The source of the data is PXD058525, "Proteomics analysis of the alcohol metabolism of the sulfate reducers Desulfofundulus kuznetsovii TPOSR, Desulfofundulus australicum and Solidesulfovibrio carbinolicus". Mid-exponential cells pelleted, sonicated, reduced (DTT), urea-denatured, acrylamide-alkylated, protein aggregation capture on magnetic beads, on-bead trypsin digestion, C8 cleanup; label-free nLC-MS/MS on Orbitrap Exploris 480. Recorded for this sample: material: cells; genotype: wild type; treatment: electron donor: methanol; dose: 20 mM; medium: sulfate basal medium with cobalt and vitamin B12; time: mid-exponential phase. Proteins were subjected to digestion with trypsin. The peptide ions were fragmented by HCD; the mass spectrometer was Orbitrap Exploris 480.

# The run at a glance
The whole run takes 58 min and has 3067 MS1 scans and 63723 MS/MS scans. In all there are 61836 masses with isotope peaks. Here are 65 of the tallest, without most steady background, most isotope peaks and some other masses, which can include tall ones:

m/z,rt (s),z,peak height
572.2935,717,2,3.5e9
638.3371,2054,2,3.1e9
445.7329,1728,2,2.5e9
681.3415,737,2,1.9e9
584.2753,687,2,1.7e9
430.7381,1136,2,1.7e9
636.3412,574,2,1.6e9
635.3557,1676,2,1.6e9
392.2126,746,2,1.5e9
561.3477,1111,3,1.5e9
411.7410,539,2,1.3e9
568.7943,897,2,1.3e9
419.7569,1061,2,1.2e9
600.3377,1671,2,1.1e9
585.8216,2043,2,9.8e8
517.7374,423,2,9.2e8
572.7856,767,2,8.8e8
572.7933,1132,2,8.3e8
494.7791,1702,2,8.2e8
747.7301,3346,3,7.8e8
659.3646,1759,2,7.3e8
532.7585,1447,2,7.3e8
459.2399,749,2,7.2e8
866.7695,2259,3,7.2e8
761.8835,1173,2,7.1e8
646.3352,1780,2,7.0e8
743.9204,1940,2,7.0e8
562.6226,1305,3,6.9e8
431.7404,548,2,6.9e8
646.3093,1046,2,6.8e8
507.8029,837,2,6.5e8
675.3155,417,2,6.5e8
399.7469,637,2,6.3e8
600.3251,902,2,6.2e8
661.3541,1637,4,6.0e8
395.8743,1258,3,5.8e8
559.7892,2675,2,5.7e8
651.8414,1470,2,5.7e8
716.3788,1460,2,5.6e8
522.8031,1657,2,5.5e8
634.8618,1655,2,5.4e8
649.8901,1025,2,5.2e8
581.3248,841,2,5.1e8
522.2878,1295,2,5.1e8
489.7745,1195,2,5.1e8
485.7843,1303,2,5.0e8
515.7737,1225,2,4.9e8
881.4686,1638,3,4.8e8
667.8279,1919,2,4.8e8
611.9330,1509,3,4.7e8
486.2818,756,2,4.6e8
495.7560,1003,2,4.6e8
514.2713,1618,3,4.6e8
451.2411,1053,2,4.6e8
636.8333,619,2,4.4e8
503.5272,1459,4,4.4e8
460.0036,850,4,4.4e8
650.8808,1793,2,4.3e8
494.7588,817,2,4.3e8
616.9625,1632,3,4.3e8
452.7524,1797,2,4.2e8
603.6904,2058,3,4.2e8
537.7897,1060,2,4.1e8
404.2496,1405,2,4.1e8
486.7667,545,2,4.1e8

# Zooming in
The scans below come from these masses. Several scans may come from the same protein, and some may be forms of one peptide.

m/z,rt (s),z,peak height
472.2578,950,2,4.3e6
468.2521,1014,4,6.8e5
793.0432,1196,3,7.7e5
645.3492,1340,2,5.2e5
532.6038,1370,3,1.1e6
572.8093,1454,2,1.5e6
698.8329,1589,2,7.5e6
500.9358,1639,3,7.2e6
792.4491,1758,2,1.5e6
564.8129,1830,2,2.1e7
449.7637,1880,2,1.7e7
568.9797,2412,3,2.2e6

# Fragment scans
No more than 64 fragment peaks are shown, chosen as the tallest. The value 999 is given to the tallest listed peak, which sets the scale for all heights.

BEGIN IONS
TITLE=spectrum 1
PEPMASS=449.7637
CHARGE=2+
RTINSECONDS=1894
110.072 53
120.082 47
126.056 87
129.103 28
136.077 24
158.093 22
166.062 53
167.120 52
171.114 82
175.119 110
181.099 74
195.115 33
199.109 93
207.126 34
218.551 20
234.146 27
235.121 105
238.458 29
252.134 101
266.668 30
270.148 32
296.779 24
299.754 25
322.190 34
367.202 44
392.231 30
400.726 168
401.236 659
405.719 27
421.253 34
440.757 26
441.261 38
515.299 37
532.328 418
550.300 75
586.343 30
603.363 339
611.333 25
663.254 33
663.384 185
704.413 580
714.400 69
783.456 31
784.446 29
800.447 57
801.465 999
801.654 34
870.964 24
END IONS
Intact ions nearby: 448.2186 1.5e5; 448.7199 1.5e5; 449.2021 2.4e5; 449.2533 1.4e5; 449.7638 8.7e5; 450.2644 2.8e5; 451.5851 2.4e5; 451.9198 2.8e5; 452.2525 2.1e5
Assignments:
* 175.119 = y1
* 322.190 = y2
* 532.328 = y4
* 266.668 = y4²⁺
* 603.363 = y5
* 367.202 = b4
* 158.093 = y1-NH3
* 515.299 = y4-NH3
* 586.343 = y5-NH3
* 440.757 = precursor-H2O²⁺
* 120.082 = immonium F
Top hit: (pyro)-QIAALPFR
Conf.: tentative, 50%
Competing matches: none close
Source protein: Retron-type reverse transcriptase (SAMN02745219_03380, A0A1M6MA28, Desulfofundulus thermosubterraneus), if the peptide is right

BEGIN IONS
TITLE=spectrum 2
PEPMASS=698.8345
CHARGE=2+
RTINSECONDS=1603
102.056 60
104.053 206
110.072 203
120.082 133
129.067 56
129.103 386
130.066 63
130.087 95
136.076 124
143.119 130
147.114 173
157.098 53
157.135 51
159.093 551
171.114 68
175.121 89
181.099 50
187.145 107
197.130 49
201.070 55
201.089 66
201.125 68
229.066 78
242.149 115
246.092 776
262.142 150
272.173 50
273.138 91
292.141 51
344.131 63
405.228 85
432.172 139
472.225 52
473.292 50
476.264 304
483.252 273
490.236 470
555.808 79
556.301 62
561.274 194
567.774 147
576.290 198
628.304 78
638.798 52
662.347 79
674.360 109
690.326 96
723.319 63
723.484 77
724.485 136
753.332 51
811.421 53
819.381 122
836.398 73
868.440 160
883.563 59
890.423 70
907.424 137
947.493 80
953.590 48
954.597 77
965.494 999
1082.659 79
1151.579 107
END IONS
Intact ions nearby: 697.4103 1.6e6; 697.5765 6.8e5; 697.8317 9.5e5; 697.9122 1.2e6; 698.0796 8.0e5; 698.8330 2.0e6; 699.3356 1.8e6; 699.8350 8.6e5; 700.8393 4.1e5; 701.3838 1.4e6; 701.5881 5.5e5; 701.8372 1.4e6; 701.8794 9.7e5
Assignments:
* 147.114 = y1
* 262.142 = y2
* 490.236 = y4
* 561.274 = y5
* 674.360 = y6
* 811.421 = y7
* 868.440 = y8
* 965.494 = y9
* 483.252 = y9²⁺
* 1151.579 = y10
* 576.290 = y10²⁺
* 246.092 = b2
* 432.172 = b3
* 836.398 = b7
* 907.424 = b8
* 129.103 = y1-H2O
* 130.087 = y1-NH3
* 472.225 = y4-H2O
* 947.493 = y9-H2O
* 567.774 = y10-NH3²⁺
* 229.066 = b2-NH3
* 690.326 = precursor-NH3²⁺
* 292.141 = internal PGH
* 344.131 = internal PMD
* 405.228 = internal PGHL
* 476.264 = internal PGHLA
* 104.053 = immonium M
* 110.072 = immonium H
* 159.093 = immonium W
Top hit: MNWPGHLAPMDK
Conf.: firm, 99%
Competing matches: none close
Source protein: VCBS repeat-containing protein (C3Y92_03105, A0A4P6HGS3, Solidesulfovibrio carbinolicus)

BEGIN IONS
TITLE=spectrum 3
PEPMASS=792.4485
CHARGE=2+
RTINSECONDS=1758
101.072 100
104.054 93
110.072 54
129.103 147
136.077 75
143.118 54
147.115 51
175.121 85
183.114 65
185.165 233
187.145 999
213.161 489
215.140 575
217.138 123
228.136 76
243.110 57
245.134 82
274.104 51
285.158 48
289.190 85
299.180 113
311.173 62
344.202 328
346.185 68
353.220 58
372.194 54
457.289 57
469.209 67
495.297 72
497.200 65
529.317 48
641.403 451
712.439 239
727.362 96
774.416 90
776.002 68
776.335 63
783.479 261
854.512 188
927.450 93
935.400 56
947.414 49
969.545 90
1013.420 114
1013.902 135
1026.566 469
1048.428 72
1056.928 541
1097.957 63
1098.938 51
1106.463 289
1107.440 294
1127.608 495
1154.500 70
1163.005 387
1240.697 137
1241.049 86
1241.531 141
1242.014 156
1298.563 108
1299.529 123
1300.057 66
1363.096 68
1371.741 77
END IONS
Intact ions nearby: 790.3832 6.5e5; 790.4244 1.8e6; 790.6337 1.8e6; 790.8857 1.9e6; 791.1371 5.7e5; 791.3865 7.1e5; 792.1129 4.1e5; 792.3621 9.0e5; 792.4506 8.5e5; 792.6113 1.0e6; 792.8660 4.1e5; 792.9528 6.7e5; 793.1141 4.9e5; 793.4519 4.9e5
Assignments:
* 147.115 = y1
* 289.190 = y3
* 641.403 = y7
* 712.439 = y8
* 783.479 = y9
* 854.512 = y10
* 969.545 = y11
* 1026.566 = y12
* 1127.608 = y13
* 1240.697 = y14
* 1371.741 = y15
* 213.161 = b2
* 344.202 = b3
* 457.289 = b4
* 129.103 = y1-H2O
* 185.165 = a2
* 274.104 = internal TGD
* 311.173 = internal AAAP
* 346.185 = internal MLT
* 353.220 = internal PAAI
* 495.297 = internal PAAIAA
* 104.054 = immonium M
Top hit: LVMLTGDAAAPAAIAAK
Conf.: firm, 99%
Competing matches: none close
Source protein: P-type Zn(2+) transporter (C3Y92_13005, A0A4P6HN86, Solidesulfovibrio carbinolicus)

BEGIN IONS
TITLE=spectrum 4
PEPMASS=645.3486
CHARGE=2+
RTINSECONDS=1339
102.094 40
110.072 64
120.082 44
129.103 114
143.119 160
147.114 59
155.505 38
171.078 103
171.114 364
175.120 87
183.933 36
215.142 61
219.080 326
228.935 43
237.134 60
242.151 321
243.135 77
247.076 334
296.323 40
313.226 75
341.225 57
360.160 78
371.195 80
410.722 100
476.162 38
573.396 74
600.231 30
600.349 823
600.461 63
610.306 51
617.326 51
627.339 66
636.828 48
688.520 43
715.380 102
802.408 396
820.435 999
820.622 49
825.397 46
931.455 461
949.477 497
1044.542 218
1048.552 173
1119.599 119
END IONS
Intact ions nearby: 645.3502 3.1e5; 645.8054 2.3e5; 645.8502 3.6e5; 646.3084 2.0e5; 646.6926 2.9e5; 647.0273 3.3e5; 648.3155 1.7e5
Assignments:
* 175.120 = y1
* 610.306 = y5
* 820.435 = y7
* 410.722 = y7²⁺
* 949.477 = y8
* 1048.552 = y9
* 1119.599 = y10
* 171.114 = b2
* 242.151 = b3
* 341.225 = b4
* 931.455 = y8-H2O
* 143.119 = a2
* 313.226 = a4
* 636.828 = precursor-NH3²⁺
* 371.195 = internal AAVE
Top hit: VAAVEPLNGYTR
Conf.: firm, 99%
Competing matches: none close
Source protein: P-type Zn(2+) transporter (C3Y92_13005, A0A4P6HN86, Solidesulfovibrio carbinolicus)
Likely co-fragmented peptide: DMLESDPQISR [z=2] - b2 247.076, b3 360.160, y5 600.349, y6 715.380, y7 802.408, y9 1044.542

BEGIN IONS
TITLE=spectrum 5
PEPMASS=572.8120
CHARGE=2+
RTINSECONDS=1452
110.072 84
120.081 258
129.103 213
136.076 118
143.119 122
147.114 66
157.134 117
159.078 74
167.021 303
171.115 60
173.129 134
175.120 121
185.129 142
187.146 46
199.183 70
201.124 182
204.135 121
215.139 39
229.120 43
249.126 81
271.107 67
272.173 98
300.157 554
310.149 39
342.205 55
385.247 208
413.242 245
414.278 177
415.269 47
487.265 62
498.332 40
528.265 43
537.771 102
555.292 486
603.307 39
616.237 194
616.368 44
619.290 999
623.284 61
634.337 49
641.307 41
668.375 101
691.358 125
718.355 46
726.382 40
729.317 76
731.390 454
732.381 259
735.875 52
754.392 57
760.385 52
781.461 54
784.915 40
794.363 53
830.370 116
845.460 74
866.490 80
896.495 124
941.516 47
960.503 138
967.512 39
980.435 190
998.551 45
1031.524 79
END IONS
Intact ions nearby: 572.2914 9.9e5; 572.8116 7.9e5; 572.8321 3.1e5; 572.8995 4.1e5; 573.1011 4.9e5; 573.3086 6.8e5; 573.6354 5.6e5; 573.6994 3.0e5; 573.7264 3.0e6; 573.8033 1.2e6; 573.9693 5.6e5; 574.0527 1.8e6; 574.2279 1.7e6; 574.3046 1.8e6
Assignments:
* 175.120 = y1
* 619.290 = y5
* 310.149 = y5²⁺
* 732.381 = y6
* 845.460 = y7
* 1031.524 = y9
* 185.129 = b2
* 300.157 = b3
* 413.242 = b4
* 555.292 = y5-CH4SO
* 668.375 = y6-CH4SO
* 781.461 = y7-CH4SO
* 896.495 = y8-CH4SO
* 157.134 = a2
* 385.247 = a4
* 342.205 = internal DLI
Top hit: IADLIPAM(ox)ER
Conf.: firm, 98%
Competing matches: none close
Source protein: VCBS repeat-containing protein (C3Y92_03105, A0A4P6HGS3, Solidesulfovibrio carbinolicus)

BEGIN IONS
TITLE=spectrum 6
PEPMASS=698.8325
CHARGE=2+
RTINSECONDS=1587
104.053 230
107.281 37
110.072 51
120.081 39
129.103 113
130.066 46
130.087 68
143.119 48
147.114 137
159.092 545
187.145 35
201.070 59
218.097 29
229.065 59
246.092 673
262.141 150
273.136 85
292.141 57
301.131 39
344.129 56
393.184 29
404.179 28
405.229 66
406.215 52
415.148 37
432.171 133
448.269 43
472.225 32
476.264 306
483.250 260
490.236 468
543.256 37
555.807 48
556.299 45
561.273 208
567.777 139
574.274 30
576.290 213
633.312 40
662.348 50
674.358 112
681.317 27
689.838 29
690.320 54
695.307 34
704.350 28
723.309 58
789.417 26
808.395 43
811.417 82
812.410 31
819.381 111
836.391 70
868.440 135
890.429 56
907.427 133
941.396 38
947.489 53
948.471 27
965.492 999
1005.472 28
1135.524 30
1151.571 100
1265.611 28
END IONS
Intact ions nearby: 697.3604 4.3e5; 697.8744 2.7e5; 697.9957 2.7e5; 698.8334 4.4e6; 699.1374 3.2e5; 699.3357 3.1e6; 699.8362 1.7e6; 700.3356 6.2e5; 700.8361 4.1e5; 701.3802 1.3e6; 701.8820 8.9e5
The same precursor as scan 2 and at about the same time. The peaks in common include scan 2's y5, y6, y7, y8, y9, y9²⁺, y10 and y10²⁺.
Assignments:
* 147.114 = y1
* 262.141 = y2
* 393.184 = y3
* 490.236 = y4
* 561.273 = y5
* 674.358 = y6
* 811.417 = y7
* 406.215 = y7²⁺
* 868.440 = y8
* 965.492 = y9
* 483.250 = y9²⁺
* 1151.571 = y10
* 576.290 = y10²⁺
* 1265.611 = y11
* 633.312 = y11²⁺
* 246.092 = b2
* 432.171 = b3
* 723.309 = b6
* 836.391 = b7
* 907.427 = b8
* 1135.524 = b10
* 129.103 = y1-H2O
* 130.087 = y1-NH3
* 472.225 = y4-H2O
* 947.489 = y9-H2O
* 948.471 = y9-NH3
* 567.777 = y10-NH3²⁺
* 229.065 = b2-NH3
* 415.148 = b3-NH3
* 218.097 = a2
* 404.179 = a3
* 695.307 = a6
* 808.395 = a7
* 690.320 = precursor-NH3²⁺
* 273.136 = internal NW-CO
* 292.141 = internal PGH
* 301.131 = internal NW
* 344.129 = internal PMD
* 405.229 = internal PGHL
* 476.264 = internal PGHLA
* 104.053 = immonium M
* 110.072 = immonium H
* 159.092 = immonium W
Top hit: MNWPGHLAPMDK
Conf.: firm, 99%
Competing matches: none close
Source protein: VCBS repeat-containing protein (C3Y92_03105, A0A4P6HGS3, Solidesulfovibrio carbinolicus)

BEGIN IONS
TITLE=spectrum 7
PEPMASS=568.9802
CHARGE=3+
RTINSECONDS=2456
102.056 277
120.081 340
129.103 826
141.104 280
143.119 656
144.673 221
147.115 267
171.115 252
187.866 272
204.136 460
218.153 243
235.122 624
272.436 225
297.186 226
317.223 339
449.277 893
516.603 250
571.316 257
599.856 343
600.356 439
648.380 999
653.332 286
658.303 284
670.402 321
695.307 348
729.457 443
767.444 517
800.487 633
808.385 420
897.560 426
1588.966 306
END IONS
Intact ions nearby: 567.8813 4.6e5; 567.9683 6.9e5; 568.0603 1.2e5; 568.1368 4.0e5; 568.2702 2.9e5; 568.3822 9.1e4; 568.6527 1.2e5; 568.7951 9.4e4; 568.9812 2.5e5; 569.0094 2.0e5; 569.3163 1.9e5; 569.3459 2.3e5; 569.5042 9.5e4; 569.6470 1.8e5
Assignments: -
Top hit: no confident match

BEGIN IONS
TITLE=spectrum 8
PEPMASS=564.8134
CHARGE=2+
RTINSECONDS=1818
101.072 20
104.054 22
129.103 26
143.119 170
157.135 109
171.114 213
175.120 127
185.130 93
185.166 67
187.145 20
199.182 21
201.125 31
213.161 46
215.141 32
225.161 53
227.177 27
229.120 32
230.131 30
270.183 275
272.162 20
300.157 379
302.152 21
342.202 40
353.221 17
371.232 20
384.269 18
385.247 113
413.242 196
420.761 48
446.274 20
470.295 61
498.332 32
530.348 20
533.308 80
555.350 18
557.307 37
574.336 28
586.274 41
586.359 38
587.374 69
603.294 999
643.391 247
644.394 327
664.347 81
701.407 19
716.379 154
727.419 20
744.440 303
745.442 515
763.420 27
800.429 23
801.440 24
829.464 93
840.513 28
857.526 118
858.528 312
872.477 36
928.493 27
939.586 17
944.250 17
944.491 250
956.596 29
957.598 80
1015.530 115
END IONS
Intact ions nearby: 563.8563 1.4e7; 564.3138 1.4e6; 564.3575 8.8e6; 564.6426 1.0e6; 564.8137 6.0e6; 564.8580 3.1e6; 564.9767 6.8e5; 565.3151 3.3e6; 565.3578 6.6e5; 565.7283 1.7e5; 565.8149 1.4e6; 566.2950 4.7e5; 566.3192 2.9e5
Compared with scan 5, the neutral mass is about 16.00 Da lighter. The peaks in common include scan 5's b2, b3, b4 and y1. Shifted by that mass, divided by the ion's charge: scan 5's y5 to 603.294, y5²⁺ to 302.152, y6 to 716.379, y7 to 829.464, y9 to 1015.530.
Assignments:
* 175.120 = y1
* 603.294 = y5
* 302.152 = y5²⁺
* 716.379 = y6
* 829.464 = y7
* 944.491 = y8
* 1015.530 = y9
* 185.130 = b2
* 300.157 = b3
* 413.242 = b4
* 586.274 = y5-NH3
* 157.135 = a2
* 272.162 = a3
* 385.247 = a4
* 342.202 = internal DLI
* 104.054 = immonium M
Top hit: IADLIPAMER
Conf.: firm, 99%
Competing matches: none close
Source protein: VCBS repeat-containing protein (C3Y92_03105, A0A4P6HGS3, Solidesulfovibrio carbinolicus)
Likely co-fragmented peptide: KLQFGPEQVMSTVAR [z=3] - y4 446.274, y5 533.308, b5 574.336, y6 664.347, y7 763.420, b7 800.429, b8 928.493

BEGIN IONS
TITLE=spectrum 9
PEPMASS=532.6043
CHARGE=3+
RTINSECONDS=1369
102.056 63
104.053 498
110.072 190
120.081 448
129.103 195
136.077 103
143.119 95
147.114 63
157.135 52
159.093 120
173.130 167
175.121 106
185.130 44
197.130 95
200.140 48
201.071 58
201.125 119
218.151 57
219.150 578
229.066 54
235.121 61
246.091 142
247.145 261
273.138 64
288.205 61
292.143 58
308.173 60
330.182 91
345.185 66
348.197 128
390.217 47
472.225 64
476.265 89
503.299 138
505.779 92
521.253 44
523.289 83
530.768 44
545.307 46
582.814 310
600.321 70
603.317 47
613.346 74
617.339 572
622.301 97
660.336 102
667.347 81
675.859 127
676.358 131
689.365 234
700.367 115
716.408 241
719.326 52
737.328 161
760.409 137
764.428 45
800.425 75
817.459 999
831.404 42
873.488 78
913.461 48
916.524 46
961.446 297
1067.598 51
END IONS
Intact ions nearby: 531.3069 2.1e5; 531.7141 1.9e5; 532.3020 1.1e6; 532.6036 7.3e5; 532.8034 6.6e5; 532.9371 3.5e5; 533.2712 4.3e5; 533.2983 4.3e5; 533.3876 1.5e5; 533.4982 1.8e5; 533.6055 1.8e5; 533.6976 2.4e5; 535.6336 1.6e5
Compared with scan 2, the neutral mass is about 199.14 Da heavier. Recurring here: that scan's b2 and y1. Moved by the same mass, divided by the ion's charge: scan 2's y4 to 689.365 (y6 here), y5 to 760.409 (y7 here), y6 to 873.488 (y8 here), y9²⁺ to 582.814 (y11²⁺ here), y10²⁺ to 675.859 (y12²⁺ here).
Assignments:
* 147.114 = y1
* 218.151 = y2
* 689.365 = y6
* 345.185 = y6²⁺
* 760.409 = y7
* 873.488 = y8
* 505.779 = y9²⁺
* 582.814 = y11²⁺
* 675.859 = y12²⁺
* 246.091 = b2
* 129.103 = y1-H2O
* 200.140 = y2-H2O
* 201.125 = y2-NH3
* 667.347 = y12-NH3²⁺
* 229.066 = b2-NH3
* 292.143 = internal PGH
* 308.173 = internal GHL
* 472.225 = internal PMDK
* 476.265 = internal PGHLA
* 104.053 = immonium M
* 110.072 = immonium H
* 159.093 = immonium W
* 676.358 = y12²⁺ 13C
Top hit: MNWPGHLAPMDKAK
Conf.: firm, 99%
Competing matches: none close
Source protein: VCBS repeat-containing protein (C3Y92_03105, A0A4P6HGS3, Solidesulfovibrio carbinolicus)
Likely co-fragmented peptide: FVTVNGALSR [z=2] - y1 175.121, b2 247.145, y5 503.299, y6 617.339, y7 716.408, y8 817.459, y9 916.524

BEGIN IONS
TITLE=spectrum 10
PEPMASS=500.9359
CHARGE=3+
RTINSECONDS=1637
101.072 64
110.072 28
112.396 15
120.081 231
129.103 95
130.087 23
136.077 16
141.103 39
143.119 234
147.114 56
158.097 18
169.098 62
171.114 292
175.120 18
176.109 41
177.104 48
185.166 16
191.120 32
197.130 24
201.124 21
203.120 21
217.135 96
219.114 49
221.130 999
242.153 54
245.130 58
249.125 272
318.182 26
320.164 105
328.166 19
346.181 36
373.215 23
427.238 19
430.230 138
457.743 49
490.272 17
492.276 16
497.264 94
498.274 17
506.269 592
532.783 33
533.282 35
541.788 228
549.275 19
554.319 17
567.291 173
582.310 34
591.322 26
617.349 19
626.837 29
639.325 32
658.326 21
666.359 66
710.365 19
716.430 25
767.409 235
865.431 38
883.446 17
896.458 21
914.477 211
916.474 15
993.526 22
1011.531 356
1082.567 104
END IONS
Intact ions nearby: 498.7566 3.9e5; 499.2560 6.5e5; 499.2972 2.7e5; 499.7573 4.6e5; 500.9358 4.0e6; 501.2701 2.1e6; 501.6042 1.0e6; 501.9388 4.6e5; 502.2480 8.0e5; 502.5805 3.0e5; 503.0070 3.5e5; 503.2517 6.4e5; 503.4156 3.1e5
Assignments:
* 147.114 = y1
* 430.230 = y4
* 567.291 = y5
* 666.359 = y6
* 767.409 = y7
* 914.477 = y8
* 457.743 = y8²⁺
* 1011.531 = y9
* 506.269 = y9²⁺
* 1082.567 = y10
* 541.788 = y10²⁺
* 591.322 = y11²⁺
* 626.837 = y12²⁺
* 249.125 = b2
* 320.164 = b3
* 490.272 = b5
* 129.103 = y1-H2O
* 130.087 = y1-NH3
* 993.526 = y9-H2O
* 497.264 = y9-H2O²⁺
* 532.783 = y10-H2O²⁺
* 221.130 = a2
* 141.103 = internal AP-CO
* 143.119 = internal AV-CO
* 169.098 = internal AP
* 171.114 = internal AV
* 191.120 = internal FA-CO
* 201.124 = internal TV
* 217.135 = internal PF-CO
* 219.114 = internal FA
* 242.153 = internal AVA
* 245.130 = internal PF
* 318.182 = internal FAV
* 328.166 = internal PFT-H2O
* 346.181 = internal PFT
* 582.310 = internal PFTVH
* 639.325 = internal PFTVHG
* 110.072 = immonium H
* 120.081 = immonium F
* 533.282 = y10-H2O²⁺ 13C
Top hit: TFAVAPFTVHGPEK
Conf.: firm, 99%
Competing matches: none close
Source protein: VCBS repeat-containing protein (C3Y92_03105, A0A4P6HGS3, Solidesulfovibrio carbinolicus)

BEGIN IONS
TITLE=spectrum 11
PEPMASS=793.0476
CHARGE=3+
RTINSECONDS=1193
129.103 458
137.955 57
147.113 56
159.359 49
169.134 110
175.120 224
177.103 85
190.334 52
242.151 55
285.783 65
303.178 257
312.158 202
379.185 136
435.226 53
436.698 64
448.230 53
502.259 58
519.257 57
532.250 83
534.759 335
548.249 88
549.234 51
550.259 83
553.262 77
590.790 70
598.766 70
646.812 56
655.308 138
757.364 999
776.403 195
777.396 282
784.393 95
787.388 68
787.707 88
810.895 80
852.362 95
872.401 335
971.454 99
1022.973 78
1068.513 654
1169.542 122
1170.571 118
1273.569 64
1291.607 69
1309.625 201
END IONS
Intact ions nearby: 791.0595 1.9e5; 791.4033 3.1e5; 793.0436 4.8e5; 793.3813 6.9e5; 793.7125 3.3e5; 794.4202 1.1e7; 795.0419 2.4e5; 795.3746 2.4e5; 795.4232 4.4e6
Assignments:
* 175.120 = y1
* 303.178 = y2
* 532.250 = y4
* 757.364 = y6
* 379.185 = y6²⁺
* 872.401 = y7
* 436.698 = y7²⁺
* 971.454 = y8
* 1068.513 = y9
* 534.759 = y9²⁺
* 1022.973 = y18²⁺
* 852.362 = b8
* 548.249 = b10²⁺
* 1309.625 = b12
* 655.308 = b12²⁺
* 810.895 = b15²⁺
* 1291.607 = b12-H2O
* 177.103 = a2
* 312.158 = internal PVD
Top hit: GFKDSMGEKDITPVDPQNDQR
Conf.: firm, 99%
Competing matches: none close
Source protein: Sec-independent protein translocase protein TatA (tatA, A0A4P6HMR3, Solidesulfovibrio carbinolicus)

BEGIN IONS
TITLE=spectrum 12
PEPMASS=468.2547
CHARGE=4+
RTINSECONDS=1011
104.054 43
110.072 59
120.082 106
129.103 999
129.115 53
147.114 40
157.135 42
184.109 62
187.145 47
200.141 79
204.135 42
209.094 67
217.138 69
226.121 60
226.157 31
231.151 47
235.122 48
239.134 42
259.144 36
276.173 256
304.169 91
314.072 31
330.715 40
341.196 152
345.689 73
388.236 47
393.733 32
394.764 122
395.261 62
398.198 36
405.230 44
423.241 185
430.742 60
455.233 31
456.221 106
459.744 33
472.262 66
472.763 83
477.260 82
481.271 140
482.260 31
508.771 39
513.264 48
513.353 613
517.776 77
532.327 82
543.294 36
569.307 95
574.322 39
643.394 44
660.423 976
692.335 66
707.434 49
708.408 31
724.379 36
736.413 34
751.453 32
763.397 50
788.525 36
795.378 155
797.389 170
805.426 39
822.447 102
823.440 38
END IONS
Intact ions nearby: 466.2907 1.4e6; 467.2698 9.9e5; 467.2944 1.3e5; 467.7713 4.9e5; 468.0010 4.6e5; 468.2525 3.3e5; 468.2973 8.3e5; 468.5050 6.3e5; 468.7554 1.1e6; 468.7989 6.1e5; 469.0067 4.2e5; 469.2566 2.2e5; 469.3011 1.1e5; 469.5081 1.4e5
Assignments: -
Top hit: unidentified

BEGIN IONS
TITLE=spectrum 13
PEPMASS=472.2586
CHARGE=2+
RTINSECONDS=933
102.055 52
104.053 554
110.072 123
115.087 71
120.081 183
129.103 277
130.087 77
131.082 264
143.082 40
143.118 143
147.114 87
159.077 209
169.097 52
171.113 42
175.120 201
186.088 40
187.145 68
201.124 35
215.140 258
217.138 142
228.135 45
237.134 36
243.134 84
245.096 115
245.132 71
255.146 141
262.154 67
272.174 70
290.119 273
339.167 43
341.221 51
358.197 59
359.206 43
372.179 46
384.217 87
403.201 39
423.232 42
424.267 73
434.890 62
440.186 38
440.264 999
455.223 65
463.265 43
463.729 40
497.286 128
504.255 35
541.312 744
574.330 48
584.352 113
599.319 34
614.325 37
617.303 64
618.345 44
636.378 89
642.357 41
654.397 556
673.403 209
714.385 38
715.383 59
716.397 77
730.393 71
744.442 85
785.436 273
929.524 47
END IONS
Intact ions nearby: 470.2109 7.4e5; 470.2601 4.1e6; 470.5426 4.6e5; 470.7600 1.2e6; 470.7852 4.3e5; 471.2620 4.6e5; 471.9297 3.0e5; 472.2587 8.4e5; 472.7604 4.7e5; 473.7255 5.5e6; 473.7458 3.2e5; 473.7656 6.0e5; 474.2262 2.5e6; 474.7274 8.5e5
Assignments:
* 175.120 = y1
* 272.174 = y2
* 440.264 = y4
* 541.312 = y5
* 654.397 = y6
* 785.436 = y7
* 159.077 = b2
* 290.119 = b3
* 403.201 = b4
* 504.255 = b5
* 255.146 = y2-NH3
* 423.232 = y4-NH3
* 262.154 = y5-H2O²⁺
* 384.217 = y7-H2O²⁺
* 131.082 = a2
* 169.097 = internal PA
* 187.145 = internal LT-CO
* 215.140 = internal LT
* 217.138 = internal ML-CO
* 245.132 = internal ML
* 104.053 = immonium M
Top hit: SAMLTPAPR
Conf.: firm, 99%
Competing matches: none close
Source protein: P-type Zn(2+) transporter (C3Y92_13005, A0A4P6HN86, Solidesulfovibrio carbinolicus)

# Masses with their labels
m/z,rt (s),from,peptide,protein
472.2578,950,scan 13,SAMLTPAPR,P-type Zn(2+) transporter (A0A4P6HN86)
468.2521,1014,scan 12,unknown,-
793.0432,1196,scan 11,GFKDSMGEKDITPVDPQNDQR,tatA
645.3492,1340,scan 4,VAAVEPLNGYTR,P-type Zn(2+) transporter (A0A4P6HN86)
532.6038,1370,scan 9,MNWPGHLAPMDKAK,VCBS repeat-containing protein (A0A4P6HGS3)
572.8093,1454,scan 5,IADLIPAM(ox)ER,VCBS repeat-containing protein (A0A4P6HGS3)
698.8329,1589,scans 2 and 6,MNWPGHLAPMDK,VCBS repeat-containing protein (A0A4P6HGS3)
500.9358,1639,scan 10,TFAVAPFTVHGPEK,VCBS repeat-containing protein (A0A4P6HGS3)
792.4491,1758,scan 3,LVMLTGDAAAPAAIAAK,P-type Zn(2+) transporter (A0A4P6HN86)
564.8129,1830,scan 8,IADLIPAMER,VCBS repeat-containing protein (A0A4P6HGS3)
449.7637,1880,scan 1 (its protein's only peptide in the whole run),(pyro)-QIAALPFR (uncertain),"Retron-type reverse transcriptase (A0A1M6MA28), if the peptide is right (rests on one peptide)"
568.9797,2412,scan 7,unknown,-

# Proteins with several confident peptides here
- Scans 2, 5, 6, 8, 9 and 10: 4 peptides of VCBS repeat-containing protein (C3Y92_03105, A0A4P6HGS3, Solidesulfovibrio carbinolicus). These scans cover residues 28-41, 57-70 and 131-140 of its 555 residues.
- Scans 3, 4 and 13: 3 peptides of P-type Zn(2+) transporter (C3Y92_13005, A0A4P6HN86, Solidesulfovibrio carbinolicus). These scans cover residues 78-86, 430-441 and 569-585 of its 738 residues.